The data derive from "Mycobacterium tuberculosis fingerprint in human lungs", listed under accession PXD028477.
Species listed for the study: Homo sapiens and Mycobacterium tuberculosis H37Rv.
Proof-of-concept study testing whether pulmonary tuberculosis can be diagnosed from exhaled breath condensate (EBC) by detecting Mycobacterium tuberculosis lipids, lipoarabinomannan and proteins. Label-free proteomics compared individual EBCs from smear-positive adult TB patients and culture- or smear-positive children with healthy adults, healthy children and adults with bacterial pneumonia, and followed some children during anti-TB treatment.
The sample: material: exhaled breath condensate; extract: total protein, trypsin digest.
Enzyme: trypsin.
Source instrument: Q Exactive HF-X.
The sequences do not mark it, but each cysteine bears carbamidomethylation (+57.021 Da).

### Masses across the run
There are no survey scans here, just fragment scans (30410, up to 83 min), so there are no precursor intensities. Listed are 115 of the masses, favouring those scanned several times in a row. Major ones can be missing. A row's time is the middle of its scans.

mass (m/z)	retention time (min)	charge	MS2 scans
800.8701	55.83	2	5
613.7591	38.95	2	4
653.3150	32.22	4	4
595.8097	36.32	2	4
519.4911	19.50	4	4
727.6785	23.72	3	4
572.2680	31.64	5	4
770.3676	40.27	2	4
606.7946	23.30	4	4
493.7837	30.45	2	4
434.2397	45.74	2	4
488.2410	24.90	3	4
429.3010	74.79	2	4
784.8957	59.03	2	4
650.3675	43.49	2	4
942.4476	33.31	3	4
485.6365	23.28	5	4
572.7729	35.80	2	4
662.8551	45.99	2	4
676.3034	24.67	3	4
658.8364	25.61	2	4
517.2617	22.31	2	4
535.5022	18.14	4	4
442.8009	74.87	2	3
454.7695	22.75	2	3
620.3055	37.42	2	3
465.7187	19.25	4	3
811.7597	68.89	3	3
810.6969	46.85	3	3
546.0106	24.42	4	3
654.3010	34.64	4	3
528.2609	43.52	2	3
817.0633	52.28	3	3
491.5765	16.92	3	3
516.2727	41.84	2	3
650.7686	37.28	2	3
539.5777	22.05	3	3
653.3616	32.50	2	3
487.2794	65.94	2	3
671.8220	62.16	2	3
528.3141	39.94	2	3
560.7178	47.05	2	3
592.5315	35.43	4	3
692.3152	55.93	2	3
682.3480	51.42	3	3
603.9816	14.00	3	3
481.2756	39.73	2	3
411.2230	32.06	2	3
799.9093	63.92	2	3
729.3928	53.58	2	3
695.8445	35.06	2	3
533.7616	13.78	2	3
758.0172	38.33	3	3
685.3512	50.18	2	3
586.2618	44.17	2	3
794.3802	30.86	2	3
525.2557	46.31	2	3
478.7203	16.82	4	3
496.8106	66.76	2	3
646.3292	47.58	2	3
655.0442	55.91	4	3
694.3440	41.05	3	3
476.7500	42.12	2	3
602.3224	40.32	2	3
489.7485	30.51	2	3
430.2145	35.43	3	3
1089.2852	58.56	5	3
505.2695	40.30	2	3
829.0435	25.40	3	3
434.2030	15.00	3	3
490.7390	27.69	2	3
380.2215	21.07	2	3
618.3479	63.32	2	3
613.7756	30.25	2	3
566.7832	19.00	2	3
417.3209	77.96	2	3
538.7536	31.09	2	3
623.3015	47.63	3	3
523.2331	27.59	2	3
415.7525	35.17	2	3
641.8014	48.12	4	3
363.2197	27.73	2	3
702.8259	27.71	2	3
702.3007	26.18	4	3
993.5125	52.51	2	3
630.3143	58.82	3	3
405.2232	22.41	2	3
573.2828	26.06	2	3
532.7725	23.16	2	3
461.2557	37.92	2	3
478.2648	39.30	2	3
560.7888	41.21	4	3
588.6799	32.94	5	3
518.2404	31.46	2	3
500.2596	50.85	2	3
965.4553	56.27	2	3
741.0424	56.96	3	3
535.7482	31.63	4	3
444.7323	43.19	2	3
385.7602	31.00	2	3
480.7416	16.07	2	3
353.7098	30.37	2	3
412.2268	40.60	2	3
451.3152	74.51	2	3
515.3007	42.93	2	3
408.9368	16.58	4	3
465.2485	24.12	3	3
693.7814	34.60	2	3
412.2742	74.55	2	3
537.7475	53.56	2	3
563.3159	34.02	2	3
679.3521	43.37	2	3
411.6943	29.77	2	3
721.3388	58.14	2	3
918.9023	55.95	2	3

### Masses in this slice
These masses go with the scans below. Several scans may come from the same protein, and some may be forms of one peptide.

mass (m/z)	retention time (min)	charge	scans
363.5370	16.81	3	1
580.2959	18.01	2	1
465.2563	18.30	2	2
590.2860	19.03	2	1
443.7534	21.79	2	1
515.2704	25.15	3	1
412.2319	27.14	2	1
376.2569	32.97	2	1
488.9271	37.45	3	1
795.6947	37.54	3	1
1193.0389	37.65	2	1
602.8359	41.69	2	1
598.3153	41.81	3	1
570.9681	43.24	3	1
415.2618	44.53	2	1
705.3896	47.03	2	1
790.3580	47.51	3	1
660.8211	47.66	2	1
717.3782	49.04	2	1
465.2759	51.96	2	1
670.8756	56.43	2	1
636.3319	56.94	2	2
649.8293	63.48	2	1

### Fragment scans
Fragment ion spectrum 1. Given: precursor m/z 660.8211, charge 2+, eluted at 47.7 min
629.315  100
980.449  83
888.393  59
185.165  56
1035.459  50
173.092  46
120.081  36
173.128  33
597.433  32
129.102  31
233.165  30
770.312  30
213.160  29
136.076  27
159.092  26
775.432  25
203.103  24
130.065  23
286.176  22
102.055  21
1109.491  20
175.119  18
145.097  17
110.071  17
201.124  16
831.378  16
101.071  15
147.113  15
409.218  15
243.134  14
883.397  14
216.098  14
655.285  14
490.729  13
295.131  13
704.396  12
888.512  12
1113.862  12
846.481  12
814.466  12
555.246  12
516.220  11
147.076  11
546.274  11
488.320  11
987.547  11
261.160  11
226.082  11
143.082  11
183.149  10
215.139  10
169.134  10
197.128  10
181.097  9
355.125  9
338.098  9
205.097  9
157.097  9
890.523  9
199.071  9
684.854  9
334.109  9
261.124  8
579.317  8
Proposed peptide: TALFGSDPNWGR (prob. 99%)
Source protein: Arginine biosynthesis bifunctional protein ArgJ (argJ, P9WPZ3)
Labelled peaks: 120.08 = immonium F; 145.10 = a2; 159.09 = immonium W; 173.09 = b2; 175.12 = y1; 286.18 = b3; 629.32 = y5; 831.38 = y7; 888.39 = y8; 1035.46 = y9

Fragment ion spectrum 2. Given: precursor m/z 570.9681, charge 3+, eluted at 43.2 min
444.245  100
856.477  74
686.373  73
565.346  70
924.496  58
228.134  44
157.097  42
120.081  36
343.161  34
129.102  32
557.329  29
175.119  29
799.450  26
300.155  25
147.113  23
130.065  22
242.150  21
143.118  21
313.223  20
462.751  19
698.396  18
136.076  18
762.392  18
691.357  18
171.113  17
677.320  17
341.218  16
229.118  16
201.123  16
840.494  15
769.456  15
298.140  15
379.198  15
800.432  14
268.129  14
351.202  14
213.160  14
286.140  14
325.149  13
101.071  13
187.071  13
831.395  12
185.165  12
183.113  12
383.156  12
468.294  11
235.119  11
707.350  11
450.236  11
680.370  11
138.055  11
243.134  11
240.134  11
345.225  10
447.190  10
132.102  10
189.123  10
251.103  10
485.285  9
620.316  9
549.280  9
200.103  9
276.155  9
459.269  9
Proposed peptide: VGAIVEAM(+15.99)PFDPHLAK (prob. 99%)
Source protein: Probable conserved membrane protein (Rv3888c, O05456)
Labelled peaks: 120.08 = immonium F; 129.10 = a2; 147.11 = y1; 157.10 = b2; 201.12 = y2-NH3; 228.13 = b3; 242.15 = internal GAI; 300.16 = internal VEA; 313.22 = y3-H2O; 341.22 = b4; 447.19 = internal VEAM(+15.99); 462.75 = y8 2+; 468.29 = y4; 565.35 = y5; 680.37 = y6; 707.35 = internal PFDPHL; 924.50 = y8

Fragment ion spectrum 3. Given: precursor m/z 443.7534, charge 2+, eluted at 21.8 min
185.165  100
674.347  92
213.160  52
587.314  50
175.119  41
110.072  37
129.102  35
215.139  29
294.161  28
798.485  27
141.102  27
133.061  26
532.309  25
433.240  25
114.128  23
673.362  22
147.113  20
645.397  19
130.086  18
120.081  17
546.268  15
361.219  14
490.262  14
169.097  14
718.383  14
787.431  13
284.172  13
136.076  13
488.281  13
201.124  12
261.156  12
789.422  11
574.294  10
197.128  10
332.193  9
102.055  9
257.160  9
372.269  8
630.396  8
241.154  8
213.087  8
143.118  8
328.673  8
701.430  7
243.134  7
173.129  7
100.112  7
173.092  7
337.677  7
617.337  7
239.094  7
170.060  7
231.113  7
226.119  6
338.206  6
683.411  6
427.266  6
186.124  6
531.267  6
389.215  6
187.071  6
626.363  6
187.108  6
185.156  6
Proposed peptide: VLSPESVR (prob. 99%)
Source protein: Protein Rv1367c (Rv1367c, P9WLZ3)
Labelled peaks: 102.06 = immonium E; 175.12 = y1; 185.17 = a2; 213.16 = b2; 257.16 = y2-NH3; 294.16 = y5 2+; 328.67 = y6-H2O 2+; 337.68 = y6 2+; 361.22 = y3; 490.26 = y4; 587.31 = y5; 674.35 = y6; 787.43 = y7

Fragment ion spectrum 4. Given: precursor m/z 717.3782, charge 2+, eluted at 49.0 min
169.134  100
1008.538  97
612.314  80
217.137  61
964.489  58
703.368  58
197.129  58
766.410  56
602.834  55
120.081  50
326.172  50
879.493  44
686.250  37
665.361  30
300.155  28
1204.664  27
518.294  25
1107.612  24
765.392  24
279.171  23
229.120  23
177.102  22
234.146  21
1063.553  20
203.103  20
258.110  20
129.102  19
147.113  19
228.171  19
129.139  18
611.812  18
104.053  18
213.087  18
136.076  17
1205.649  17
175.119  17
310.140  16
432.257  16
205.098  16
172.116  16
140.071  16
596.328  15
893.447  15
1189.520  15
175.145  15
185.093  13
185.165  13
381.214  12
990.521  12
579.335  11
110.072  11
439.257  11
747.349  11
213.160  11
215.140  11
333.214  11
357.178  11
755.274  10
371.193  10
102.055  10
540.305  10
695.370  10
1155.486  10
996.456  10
Proposed peptide: IDAAVAQFADSGLR (prob. 90%)
Source protein: Oxygen sensor histidine kinase response regulator DevS/DosS (devS, P9WGK3)
Labelled peaks: 120.08 = immonium F; 175.12 = y1; 229.12 = b2; 300.16 = b3; 371.19 = b4; 432.26 = y4; 765.39 = y7; 893.45 = y8; 964.49 = y9; 1063.55 = y10

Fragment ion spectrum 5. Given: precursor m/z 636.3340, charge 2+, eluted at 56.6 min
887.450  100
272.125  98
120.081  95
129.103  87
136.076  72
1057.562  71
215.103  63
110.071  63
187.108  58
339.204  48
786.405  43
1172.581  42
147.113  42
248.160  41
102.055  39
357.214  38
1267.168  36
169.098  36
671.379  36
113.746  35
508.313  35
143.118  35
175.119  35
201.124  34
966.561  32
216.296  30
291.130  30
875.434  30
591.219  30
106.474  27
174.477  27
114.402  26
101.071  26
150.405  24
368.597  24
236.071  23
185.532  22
Proposed peptide: VN(+0.98)GITDYFLTK (prob. 90%)
Source protein: Adenylosuccinate synthetase (purA, P9WHN3)
Labelled peaks: 120.08 = immonium F; 129.10 = y1-H2O; 136.08 = immonium Y; 147.11 = y1; 187.11 = a2; 215.10 = b2; 248.16 = y2; 272.13 = b3; 508.31 = y4; 671.38 = y5; 786.41 = y6; 887.45 = y7; 1057.56 = y9; 1172.58 = y10

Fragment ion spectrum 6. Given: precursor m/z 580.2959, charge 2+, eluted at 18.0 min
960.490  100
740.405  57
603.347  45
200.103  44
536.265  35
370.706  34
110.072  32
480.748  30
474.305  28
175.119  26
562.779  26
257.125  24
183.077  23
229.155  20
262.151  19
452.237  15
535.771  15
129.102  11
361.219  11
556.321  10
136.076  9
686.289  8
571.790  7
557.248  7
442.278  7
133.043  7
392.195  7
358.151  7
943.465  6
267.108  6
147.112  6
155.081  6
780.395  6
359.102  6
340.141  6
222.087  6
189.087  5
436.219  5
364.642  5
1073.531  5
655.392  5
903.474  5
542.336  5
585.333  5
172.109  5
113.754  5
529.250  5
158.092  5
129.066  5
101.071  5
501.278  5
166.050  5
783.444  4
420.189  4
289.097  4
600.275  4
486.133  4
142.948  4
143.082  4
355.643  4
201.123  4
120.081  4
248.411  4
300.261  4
Proposed peptide: AQGYHELVSR (prob. 99%)
Source protein: Probable conserved membrane protein (Rv3888c, O05456)
Labelled peaks: 101.07 = immonium Q; 110.07 = immonium H; 136.08 = immonium Y; 158.09 = y1-NH3; 172.11 = a2; 175.12 = y1; 183.08 = b2-NH3; 200.10 = b2; 257.13 = b3; 262.15 = y2; 267.11 = internal HE; 358.15 = internal GYH; 361.22 = y3; 370.71 = y6 2+; 392.20 = a4; 420.19 = b4; 452.24 = y7 2+; 474.31 = y4; 480.75 = y8 2+; 529.25 = a5; 535.77 = y9-H2O 2+; 536.27 = y9-NH3 2+; 557.25 = b5; 585.33 = y5-H2O; 603.35 = y5; 686.29 = b6; 740.41 = y6; 903.47 = y7; 943.47 = y8-NH3; 960.49 = y8

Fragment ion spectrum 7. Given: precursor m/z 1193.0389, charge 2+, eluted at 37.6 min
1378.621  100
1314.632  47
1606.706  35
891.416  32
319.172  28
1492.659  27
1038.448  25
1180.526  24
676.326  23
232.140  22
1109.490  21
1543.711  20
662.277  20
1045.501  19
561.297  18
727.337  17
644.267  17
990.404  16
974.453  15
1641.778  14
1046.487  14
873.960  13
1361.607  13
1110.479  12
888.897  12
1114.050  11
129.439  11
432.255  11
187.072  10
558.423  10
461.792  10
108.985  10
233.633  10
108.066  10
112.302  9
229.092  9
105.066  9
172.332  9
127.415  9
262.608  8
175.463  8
Proposed peptide: ADGTSTFVNNPTAAM(+15.99)SQDELSGR (prob. 99%)
Source protein: Soluble secreted antigen MPT53 (mpt53, P9WG65)
Labelled peaks: 187.07 = b2; 229.09 = internal NN; 232.14 = y2; 319.17 = y3; 432.26 = y4; 561.30 = y5; 662.28 = b7-H2O; 676.33 = y6; 891.42 = y8; 974.45 = y9-CH4SO; 990.40 = b10-NH3; 1038.45 = y9; 1109.49 = y10; 1180.53 = y11; 1314.63 = y13-CH4SO; 1361.61 = y13-NH3; 1378.62 = y13; 1492.66 = y14; 1606.71 = y15; 1641.78 = y16-CH4SO

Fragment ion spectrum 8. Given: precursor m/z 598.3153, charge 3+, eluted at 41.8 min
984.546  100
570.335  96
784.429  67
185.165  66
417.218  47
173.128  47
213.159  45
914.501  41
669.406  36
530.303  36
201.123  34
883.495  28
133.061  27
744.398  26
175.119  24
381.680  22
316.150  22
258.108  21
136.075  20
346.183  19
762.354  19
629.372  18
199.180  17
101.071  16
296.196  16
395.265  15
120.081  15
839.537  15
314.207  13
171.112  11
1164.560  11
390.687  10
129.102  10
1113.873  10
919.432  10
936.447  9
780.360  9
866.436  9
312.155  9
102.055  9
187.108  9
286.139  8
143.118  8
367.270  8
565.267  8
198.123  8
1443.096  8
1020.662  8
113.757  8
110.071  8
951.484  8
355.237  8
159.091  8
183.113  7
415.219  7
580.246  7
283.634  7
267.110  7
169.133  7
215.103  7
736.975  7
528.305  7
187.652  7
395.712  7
Proposed peptide: EHLGQNTVGLDVLAGNR (prob. 99%)
Source protein: Probable conserved membrane protein (Rv3888c, O05456)
Labelled peaks: 101.07 = immonium Q; 102.06 = a1; 110.07 = immonium H; 175.12 = y1; 267.11 = b2; 286.14 = internal GLD; 346.18 = y3; 381.68 = b7-H2O 2+; 390.69 = b7 2+; 417.22 = y4; 530.30 = y5; 565.27 = b5; 629.37 = y6; 744.40 = y7; 762.35 = b7-H2O; 780.36 = b7; 914.50 = y9; 919.43 = b9-NH3; 936.45 = b9; 1164.56 = b11

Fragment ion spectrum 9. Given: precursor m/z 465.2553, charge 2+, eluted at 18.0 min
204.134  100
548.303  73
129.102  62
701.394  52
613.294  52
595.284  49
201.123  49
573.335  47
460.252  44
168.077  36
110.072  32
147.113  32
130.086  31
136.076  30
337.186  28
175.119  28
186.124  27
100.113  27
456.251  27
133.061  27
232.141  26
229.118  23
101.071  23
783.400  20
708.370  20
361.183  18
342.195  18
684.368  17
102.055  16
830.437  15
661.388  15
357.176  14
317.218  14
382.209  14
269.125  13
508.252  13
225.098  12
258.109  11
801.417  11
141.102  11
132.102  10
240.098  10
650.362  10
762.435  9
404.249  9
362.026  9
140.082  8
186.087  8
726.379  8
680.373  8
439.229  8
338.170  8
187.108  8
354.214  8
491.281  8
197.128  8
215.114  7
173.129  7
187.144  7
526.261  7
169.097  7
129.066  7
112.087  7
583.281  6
Proposed peptide: VEQIVEGR (prob. 99%)
Source protein: Oxygen sensor histidine kinase response regulator DevS/DosS (devS, P9WGK3)
Labelled peaks: 101.07 = immonium Q; 102.06 = immonium E; 112.09 = immonium R-NH3; 175.12 = y1; 201.12 = a2; 215.11 = y2-NH3; 229.12 = b2; 232.14 = y2; 342.20 = y6-H2O 2+; 357.18 = b3; 361.18 = y3; 456.25 = p-H2O 2+; 460.25 = y4; 573.34 = y5; 684.37 = y6-NH3; 701.39 = y6; 830.44 = y7

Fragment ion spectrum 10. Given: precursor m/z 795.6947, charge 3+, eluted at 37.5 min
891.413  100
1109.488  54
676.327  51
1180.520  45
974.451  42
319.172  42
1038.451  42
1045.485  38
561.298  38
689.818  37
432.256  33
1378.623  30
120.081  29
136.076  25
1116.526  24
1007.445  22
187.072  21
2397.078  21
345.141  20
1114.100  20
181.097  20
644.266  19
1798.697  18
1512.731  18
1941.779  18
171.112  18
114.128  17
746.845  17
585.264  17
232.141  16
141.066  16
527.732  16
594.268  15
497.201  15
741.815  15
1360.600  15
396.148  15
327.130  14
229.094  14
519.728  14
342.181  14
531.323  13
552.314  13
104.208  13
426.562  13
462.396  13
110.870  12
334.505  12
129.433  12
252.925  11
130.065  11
The same neutral mass as scan 7, in a different charge state and at about the same time. The peaks in common include that scan's y4, y5, y6, y8, y9, y10, y11 and y13.
Proposed peptide: ADGTSTFVNNPTAAM(+15.99)SQDELSGR (prob. 99%)
Source protein: Soluble secreted antigen MPT53 (mpt53, P9WG65)
Labelled peaks: 120.08 = immonium F; 187.07 = b2; 229.09 = internal NN; 232.14 = y2; 319.17 = y3; 327.13 = b4-H2O; 345.14 = b4; 432.26 = y4; 519.73 = y9 2+; 561.30 = y5; 676.33 = y6; 689.82 = y13 2+; 746.85 = y14 2+; 891.41 = y8; 974.45 = y9-CH4SO; 1007.45 = b10; 1038.45 = y9; 1045.49 = y10-CH4SO; 1109.49 = y10; 1116.53 = y11-CH4SO; 1180.52 = y11; 1360.60 = y13-H2O; 1378.62 = y13

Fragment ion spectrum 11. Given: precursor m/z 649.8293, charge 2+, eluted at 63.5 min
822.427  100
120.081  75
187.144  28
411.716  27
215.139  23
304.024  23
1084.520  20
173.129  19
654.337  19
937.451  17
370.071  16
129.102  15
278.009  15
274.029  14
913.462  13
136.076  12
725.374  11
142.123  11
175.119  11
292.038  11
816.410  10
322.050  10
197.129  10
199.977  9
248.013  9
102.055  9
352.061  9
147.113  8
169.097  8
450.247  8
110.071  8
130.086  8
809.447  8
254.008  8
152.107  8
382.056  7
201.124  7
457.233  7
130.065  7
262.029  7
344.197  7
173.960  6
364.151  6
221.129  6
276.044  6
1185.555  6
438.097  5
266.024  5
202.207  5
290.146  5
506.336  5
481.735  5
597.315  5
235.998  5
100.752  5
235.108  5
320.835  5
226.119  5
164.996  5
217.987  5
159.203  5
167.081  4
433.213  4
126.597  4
Proposed peptide: LTFDPAGFGFAR (prob. 99%)
Source protein: Anthranilate phosphoribosyltransferase (trpD, P9WFX5)
Labelled peaks: 120.08 = immonium F; 169.10 = internal PA; 175.12 = y1; 187.14 = a2; 197.13 = b2-H2O; 215.14 = b2; 226.12 = internal PAG; 344.20 = b3-H2O; 364.15 = internal TFD; 411.72 = y8 2+; 450.25 = y4; 597.32 = y5; 654.34 = y6; 725.37 = y7; 822.43 = y8; 937.45 = y9; 1084.52 = y10

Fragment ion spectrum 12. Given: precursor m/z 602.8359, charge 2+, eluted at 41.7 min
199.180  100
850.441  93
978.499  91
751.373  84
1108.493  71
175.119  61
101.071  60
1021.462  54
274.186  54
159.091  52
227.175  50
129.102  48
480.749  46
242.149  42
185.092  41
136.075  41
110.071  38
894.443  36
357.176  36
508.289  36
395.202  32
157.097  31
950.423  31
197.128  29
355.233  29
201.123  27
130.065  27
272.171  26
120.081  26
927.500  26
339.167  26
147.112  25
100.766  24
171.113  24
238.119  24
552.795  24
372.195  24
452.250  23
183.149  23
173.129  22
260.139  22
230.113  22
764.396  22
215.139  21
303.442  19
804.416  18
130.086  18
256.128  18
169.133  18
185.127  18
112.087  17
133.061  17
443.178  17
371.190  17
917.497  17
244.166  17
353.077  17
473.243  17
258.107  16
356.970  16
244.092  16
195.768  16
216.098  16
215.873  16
Proposed peptide: LLQVNEIGYR (prob. 99%)
Source protein: Protein Rv1367c (Rv1367c, P9WLZ3)
Labelled peaks: 101.07 = immonium Q; 112.09 = immonium R-NH3; 136.08 = immonium Y; 175.12 = y1; 199.18 = a2; 227.18 = b2; 339.17 = internal NEI-H2O; 355.23 = b3; 357.18 = internal NEI; 395.20 = y3; 480.75 = y8-H2O 2+; 508.29 = y4; 751.37 = y6; 850.44 = y7; 978.50 = y8

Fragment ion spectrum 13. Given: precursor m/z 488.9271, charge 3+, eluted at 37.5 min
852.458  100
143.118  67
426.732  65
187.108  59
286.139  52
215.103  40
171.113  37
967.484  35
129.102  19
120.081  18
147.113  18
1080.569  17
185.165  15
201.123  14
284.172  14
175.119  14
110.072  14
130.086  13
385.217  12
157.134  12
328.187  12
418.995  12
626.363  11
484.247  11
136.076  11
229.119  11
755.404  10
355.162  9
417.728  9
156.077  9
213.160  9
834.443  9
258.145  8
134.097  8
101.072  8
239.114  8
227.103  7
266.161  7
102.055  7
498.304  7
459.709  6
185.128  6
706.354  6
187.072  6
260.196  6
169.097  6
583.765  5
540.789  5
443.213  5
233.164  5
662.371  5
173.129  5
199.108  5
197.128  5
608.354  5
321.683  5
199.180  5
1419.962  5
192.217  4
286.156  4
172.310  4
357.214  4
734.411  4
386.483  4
Proposed peptide: VADVLDPEQLTHK (prob. 99%)
Source protein: Adenylosuccinate synthetase (purA, P9WHN3)
Labelled peaks: 101.07 = immonium Q; 102.06 = immonium E; 110.07 = immonium H; 129.10 = y1-H2O; 130.09 = y1-NH3; 143.12 = a2; 147.11 = y1; 171.11 = b2; 185.17 = internal VL-CO; 187.07 = internal AD; 187.11 = internal DV-CO; 199.11 = internal PE-CO; 201.12 = internal LD-CO; 213.16 = internal VL; 215.10 = internal DV; 227.10 = internal PE; 229.12 = internal LD; 239.11 = internal TH; 258.15 = a3; 266.16 = y2-H2O; 284.17 = y2; 286.14 = b3; 328.19 = internal DVL; 355.16 = internal PEQ; 385.22 = y3; 417.73 = y7-H2O 2+; 426.73 = y7 2+; 443.21 = internal DVLD; 484.25 = y8 2+; 498.30 = y4; 540.79 = y9 2+; 608.35 = y5-H2O; 626.36 = y5; 706.35 = internal PEQLTH; 755.40 = y6; 834.44 = y7-H2O; 852.46 = y7

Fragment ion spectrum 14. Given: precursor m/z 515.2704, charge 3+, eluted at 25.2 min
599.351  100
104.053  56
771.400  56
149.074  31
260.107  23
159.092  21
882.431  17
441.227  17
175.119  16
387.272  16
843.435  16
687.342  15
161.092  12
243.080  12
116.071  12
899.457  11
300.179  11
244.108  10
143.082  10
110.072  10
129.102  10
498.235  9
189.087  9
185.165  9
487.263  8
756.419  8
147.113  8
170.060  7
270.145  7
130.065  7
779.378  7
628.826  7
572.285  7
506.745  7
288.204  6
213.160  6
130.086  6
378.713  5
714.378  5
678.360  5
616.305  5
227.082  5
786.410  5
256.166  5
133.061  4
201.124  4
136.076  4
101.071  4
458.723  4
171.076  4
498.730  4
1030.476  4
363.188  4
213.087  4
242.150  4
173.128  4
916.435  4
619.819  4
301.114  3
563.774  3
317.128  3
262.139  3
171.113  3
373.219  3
Proposed peptide: STVILNHTDSITDK (prob. 99%)
Source protein: Probable conserved membrane protein (Rv3888c, O05456)
Labelled peaks: 110.07 = immonium H; 129.10 = y1-H2O; 130.09 = y1-NH3; 147.11 = y1; 161.09 = a2; 171.08 = b2-H2O; 189.09 = b2; 262.14 = y2; 270.15 = b3-H2O; 363.19 = y3; 458.72 = y8 2+; 563.77 = y10-NH3 2+; 572.29 = y10 2+; 619.82 = y11-H2O 2+; 628.83 = y11 2+; 678.36 = y12 2+; 779.38 = y7; 916.44 = y8; 1030.48 = y9
Apparently also in the isolation window: MQGDPDVLR, charge 2, m/z 515.75; its peaks: 175.12 = y1; 260.11 = b2; 288.20 = y2; 317.13 = b3; 387.27 = y3; 599.35 = y5; 714.38 = y6; 771.40 = y7; 899.46 = y8

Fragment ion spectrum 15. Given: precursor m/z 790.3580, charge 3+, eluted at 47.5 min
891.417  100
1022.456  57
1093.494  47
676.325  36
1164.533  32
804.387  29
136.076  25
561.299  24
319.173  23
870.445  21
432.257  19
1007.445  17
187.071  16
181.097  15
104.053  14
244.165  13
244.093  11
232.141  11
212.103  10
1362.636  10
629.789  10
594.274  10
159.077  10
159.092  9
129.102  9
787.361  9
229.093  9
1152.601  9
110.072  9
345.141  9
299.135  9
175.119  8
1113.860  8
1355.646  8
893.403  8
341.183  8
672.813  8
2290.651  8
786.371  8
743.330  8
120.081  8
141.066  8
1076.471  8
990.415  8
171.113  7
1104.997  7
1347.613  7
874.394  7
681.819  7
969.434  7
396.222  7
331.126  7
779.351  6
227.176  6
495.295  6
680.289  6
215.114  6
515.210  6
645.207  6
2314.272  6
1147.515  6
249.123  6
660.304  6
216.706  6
Compared with scan 10, this peptide measures about 16.01 Da lighter. Recurring here: scan 10's b4, b10, y2, y3, y4, y5, y6 and y8. Shifted by that mass, divided by the ion's charge: scan 10's y9 to 1022.46, y10 to 1093.49, y11 to 1164.53, y13 to 1362.64, y13 2+ to 681.82.
Proposed peptide: ADGTSTFVNNPTAAMSQDELSGR (prob. 99%)
Source protein: Soluble secreted antigen MPT53 (mpt53, P9WG65)
Labelled peaks: 104.05 = immonium M; 120.08 = immonium F; 159.08 = a2; 175.12 = y1; 187.07 = b2; 212.10 = internal NP; 215.11 = y2-NH3; 229.09 = internal NN; 232.14 = y2; 244.09 = b3; 249.12 = internal TF; 319.17 = y3; 331.13 = internal SQD; 341.18 = internal PTAA; 345.14 = b4; 432.26 = y4; 515.21 = b6-H2O; 561.30 = y5; 672.81 = y13-H2O 2+; 676.33 = y6; 680.29 = b7; 681.82 = y13 2+; 779.35 = b8; 786.37 = y7-H2O; 787.36 = y7-NH3; 804.39 = y7; 874.39 = y8-NH3; 891.42 = y8; 893.40 = b9; 990.42 = b10-NH3; 1007.45 = b10; 1022.46 = y9; 1076.47 = y10-NH3; 1093.49 = y10; 1147.52 = y11-NH3; 1164.53 = y11; 1347.61 = b14; 1362.64 = y13

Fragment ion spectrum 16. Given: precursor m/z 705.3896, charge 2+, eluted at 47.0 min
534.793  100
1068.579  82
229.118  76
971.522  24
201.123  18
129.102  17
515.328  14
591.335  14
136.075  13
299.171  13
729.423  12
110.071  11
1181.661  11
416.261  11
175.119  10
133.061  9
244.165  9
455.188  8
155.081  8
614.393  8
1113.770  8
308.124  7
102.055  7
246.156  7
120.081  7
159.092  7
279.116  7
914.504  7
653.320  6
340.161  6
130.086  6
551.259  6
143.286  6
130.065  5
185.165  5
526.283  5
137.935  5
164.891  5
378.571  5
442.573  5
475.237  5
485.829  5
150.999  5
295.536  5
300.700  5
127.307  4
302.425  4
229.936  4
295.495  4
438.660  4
Proposed peptide: VELPGGQDVVGIAR (prob. 99%)
Source protein: Biotin--[acetyl-CoA-carboxylase] ligase (birA, I6YFP0)
Labelled peaks: 102.06 = immonium E; 155.08 = internal PG; 175.12 = y1; 201.12 = a2; 229.12 = b2; 246.16 = y2; 340.16 = internal PGGQ; 416.26 = y4; 455.19 = internal PGGQD; 515.33 = y5; 526.28 = y11-NH3 2+; 534.79 = y11 2+; 591.34 = y12 2+; 614.39 = y6; 729.42 = y7; 914.50 = y9; 971.52 = y10; 1068.58 = y11; 1181.66 = y12

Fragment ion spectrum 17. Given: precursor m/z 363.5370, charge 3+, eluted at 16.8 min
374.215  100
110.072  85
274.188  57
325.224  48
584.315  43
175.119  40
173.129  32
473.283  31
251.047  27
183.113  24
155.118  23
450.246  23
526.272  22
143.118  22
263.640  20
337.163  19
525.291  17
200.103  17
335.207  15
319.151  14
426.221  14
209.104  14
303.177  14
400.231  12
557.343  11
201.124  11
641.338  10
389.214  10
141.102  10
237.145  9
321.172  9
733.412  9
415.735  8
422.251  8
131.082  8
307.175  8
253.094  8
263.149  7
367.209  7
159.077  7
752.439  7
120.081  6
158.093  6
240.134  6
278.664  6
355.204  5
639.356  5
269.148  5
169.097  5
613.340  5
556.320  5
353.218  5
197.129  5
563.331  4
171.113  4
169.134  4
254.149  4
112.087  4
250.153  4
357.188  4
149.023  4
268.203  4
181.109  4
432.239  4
Proposed peptide: HAQLIHDVR (prob. 99%)
Source protein: Fructose-1,6-bisphosphatase class 2 (glpX, P9WN21)
Labelled peaks: 110.07 = immonium H; 112.09 = immonium R-NH3; 158.09 = y1-NH3; 175.12 = y1; 181.11 = a2; 209.10 = b2; 263.64 = y4 2+; 274.19 = y2; 319.15 = b3-H2O; 337.16 = b3; 389.21 = y3; 422.25 = a4; 432.24 = b4-H2O; 450.25 = b4; 526.27 = y4; 563.33 = b5; 639.36 = y5; 752.44 = y6

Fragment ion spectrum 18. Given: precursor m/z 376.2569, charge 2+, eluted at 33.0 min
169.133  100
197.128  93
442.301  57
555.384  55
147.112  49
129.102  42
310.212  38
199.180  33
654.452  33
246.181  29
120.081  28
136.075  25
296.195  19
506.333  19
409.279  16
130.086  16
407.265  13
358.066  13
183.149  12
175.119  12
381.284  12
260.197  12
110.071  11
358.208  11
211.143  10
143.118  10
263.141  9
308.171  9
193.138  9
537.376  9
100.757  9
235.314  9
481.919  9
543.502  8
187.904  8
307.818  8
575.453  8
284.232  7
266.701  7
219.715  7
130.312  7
Proposed peptide: PVLPVVK (prob. 99%)
Source protein: Conserved protein (Rv1489, L7N692)
Labelled peaks: 129.10 = y1-H2O; 130.09 = y1-NH3; 147.11 = y1; 169.13 = a2; 183.15 = internal LP-CO; 197.13 = b2; 211.14 = internal LP; 246.18 = y2; 296.20 = internal PVV; 310.21 = b3; 407.27 = b4; 409.28 = internal VLPV; 442.30 = y4; 506.33 = b5; 555.38 = y5; 654.45 = y6

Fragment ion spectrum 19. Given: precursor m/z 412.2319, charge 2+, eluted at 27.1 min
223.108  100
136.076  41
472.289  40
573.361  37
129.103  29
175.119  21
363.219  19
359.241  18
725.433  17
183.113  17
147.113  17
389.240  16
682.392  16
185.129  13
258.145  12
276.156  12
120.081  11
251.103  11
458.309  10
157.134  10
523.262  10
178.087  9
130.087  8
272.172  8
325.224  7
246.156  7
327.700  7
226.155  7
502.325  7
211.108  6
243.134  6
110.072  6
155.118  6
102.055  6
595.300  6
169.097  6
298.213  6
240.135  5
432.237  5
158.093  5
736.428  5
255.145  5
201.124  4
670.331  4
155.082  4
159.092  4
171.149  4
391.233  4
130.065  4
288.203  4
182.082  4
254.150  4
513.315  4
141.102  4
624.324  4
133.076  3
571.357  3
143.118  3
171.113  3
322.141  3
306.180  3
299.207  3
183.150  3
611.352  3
Proposed peptide: SYAILEK (prob. 99%)
Source protein: FAD-containing monooxygenase EthA (ethA, P9WNF9)
Labelled peaks: 102.06 = immonium E; 129.10 = y1-H2O; 130.09 = y1-NH3; 136.08 = immonium Y; 147.11 = y1; 223.11 = a2; 251.10 = b2; 258.15 = y2-H2O; 276.16 = y2; 298.21 = internal AIL; 322.14 = b3; 389.24 = y3; 502.33 = y4; 573.36 = y5; 736.43 = y6

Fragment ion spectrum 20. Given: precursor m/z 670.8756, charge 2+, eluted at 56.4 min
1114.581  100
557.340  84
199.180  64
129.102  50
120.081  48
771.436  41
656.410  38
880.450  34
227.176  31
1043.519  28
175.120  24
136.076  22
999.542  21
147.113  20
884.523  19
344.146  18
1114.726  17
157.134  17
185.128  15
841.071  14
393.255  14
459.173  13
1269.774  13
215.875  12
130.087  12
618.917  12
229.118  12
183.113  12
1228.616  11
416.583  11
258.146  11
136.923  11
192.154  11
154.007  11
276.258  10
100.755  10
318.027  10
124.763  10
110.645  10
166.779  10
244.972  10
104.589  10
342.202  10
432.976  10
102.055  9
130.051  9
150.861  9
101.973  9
Proposed peptide: LLDDLDVPVSVR (prob. 99%)
Source protein: Conserved protein (Rv1489, L7N692)
Labelled peaks: 175.12 = y1; 199.18 = a2; 227.18 = b2; 229.12 = internal LD; 342.20 = b3; 344.15 = internal LDD; 459.17 = internal DDLD; 557.34 = y5; 656.41 = y6; 771.44 = y7; 884.52 = y8; 999.54 = y9; 1114.58 = y10

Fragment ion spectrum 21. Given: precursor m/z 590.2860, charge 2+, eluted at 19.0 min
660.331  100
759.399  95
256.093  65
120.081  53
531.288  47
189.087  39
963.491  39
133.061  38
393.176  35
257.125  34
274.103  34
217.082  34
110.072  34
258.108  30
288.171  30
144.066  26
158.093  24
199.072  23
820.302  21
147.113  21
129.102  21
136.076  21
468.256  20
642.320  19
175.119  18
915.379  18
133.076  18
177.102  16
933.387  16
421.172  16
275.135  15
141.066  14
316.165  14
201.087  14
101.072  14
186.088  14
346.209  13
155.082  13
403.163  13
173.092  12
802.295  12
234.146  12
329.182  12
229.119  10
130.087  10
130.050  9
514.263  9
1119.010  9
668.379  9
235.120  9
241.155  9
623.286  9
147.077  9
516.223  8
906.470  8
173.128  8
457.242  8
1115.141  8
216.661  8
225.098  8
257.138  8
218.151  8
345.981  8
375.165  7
Proposed peptide: DTGFVEGQQAK (prob. 99%)
Source protein: Putative DNA-binding protein Rv0500A (Rv0500A, P9WKT7)
Labelled peaks: 101.07 = immonium Q; 120.08 = immonium F; 129.10 = y1-H2O; 130.09 = y1-NH3; 147.11 = y1; 158.09 = internal GQ-CO; 186.09 = internal GQ; 189.09 = a2; 199.07 = b2-H2O; 217.08 = b2; 218.15 = y2; 229.12 = internal VE; 256.09 = b3-H2O; 257.13 = internal QQ; 274.10 = b3; 329.18 = y3-NH3; 346.21 = y3; 393.18 = a4; 403.16 = b4-H2O; 421.17 = b4; 457.24 = y4-NH3; 514.26 = y5-NH3; 531.29 = y5; 642.32 = y6-H2O; 660.33 = y6; 759.40 = y7; 906.47 = y8; 963.49 = y9

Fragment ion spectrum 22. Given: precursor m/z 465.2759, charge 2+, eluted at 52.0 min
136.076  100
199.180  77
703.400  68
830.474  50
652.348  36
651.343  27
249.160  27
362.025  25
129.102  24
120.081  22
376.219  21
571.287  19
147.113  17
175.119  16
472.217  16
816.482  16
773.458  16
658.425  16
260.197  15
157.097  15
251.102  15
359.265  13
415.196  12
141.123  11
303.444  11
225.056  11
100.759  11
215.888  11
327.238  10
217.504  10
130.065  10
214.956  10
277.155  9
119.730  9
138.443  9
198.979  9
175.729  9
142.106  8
Proposed peptide: VGDWLVIK (prob. 99%)
Source protein: Uncharacterized protein Rv0569 (Rv0569, P9WM83)
Labelled peaks: 129.10 = a2; 147.11 = y1; 157.10 = b2; 260.20 = y2; 359.27 = y3; 415.20 = internal DWL; 472.22 = internal GDWL; 571.29 = b5; 652.35 = b6-H2O; 658.43 = y5; 773.46 = y6; 830.47 = y7

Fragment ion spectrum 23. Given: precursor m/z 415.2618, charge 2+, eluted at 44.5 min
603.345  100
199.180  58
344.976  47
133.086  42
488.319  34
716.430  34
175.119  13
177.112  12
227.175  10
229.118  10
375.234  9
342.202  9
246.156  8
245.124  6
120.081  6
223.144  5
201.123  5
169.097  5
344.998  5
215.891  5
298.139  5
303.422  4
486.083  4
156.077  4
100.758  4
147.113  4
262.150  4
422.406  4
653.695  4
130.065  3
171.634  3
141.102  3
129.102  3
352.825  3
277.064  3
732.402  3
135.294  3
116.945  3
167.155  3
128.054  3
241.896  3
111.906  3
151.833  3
Proposed peptide: IIDLLSR (prob. 50%) / LLDIISR (prob. 50%)
Source protein: Prephenate dehydrogenase (tyrA, O69721) (or a close relative)
Labelled peaks (best match): 175.12 = y1; 199.18 = a2; 201.12 = internal LS; 227.18 = b2; 229.12 = internal ID; 245.12 = y2-NH3; 262.15 = y2; 342.20 = b3; 375.23 = y3; 488.32 = y4; 603.35 = y5; 716.43 = y6

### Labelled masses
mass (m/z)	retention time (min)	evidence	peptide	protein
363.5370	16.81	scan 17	HAQLIHDVR	glpX
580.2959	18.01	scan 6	AQGYHELVSR	Probable conserved membrane protein (O05456)
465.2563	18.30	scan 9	VEQIVEGR	devS
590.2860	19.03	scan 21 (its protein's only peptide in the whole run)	DTGFVEGQQAK	Rv0500A (rests on one peptide)
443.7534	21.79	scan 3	VLSPESVR	Rv1367c
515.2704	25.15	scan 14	STVILNHTDSITDK	Probable conserved membrane protein (O05456)
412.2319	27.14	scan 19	SYAILEK	ethA
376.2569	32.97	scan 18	PVLPVVK	Conserved protein (L7N692)
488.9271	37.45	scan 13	VADVLDPEQLTHK	purA
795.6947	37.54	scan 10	ADGTSTFVNNPTAAM(+15.99)SQDELSGR	mpt53
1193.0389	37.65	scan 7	ADGTSTFVNNPTAAM(+15.99)SQDELSGR	mpt53
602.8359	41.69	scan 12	LLQVNEIGYR	Rv1367c
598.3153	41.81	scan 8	EHLGQNTVGLDVLAGNR	Probable conserved membrane protein (O05456)
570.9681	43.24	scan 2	VGAIVEAM(+15.99)PFDPHLAK	Probable conserved membrane protein (O05456)
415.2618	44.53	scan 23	IIDLLSR (I or L uncertain)	tyrA (or a close relative)
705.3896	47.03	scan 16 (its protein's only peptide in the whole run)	VELPGGQDVVGIAR	birA (rests on one peptide)
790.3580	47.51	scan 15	ADGTSTFVNNPTAAMSQDELSGR	mpt53
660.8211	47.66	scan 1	TALFGSDPNWGR	argJ
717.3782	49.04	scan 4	IDAAVAQFADSGLR	devS
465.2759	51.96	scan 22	VGDWLVIK	Rv0569
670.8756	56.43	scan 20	LLDDLDVPVSVR	Conserved protein (L7N692)
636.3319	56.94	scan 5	VN(+0.98)GITDYFLTK	purA
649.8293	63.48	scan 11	LTFDPAGFGFAR	trpD

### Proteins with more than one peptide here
- Scans 2, 6, 8 and 14: 4 peptides of Probable conserved membrane protein (Rv3888c, O05456). These scans cover residues 163-179, 252-275 and 288-303 of its 341 residues.
- Scans 3 and 12: 2 peptides of Protein Rv1367c (Rv1367c, P9WLZ3). These scans cover residues 32-41 and 278-285 of its 401 residues.
- Scans 4 and 9: 2 peptides of Oxygen sensor histidine kinase response regulator DevS/DosS (devS, P9WGK3). These scans cover residues 38-45 and 460-473 of its 578 residues.
- Scans 5 and 13: 2 peptides of Adenylosuccinate synthetase (purA, P9WHN3). These scans cover residues 148-160 and 321-331 of its 432 residues.
- Scans 18 and 20: 2 peptides of Conserved protein (Rv1489, L7N692). These scans cover residues 34-52 of its 118 residues.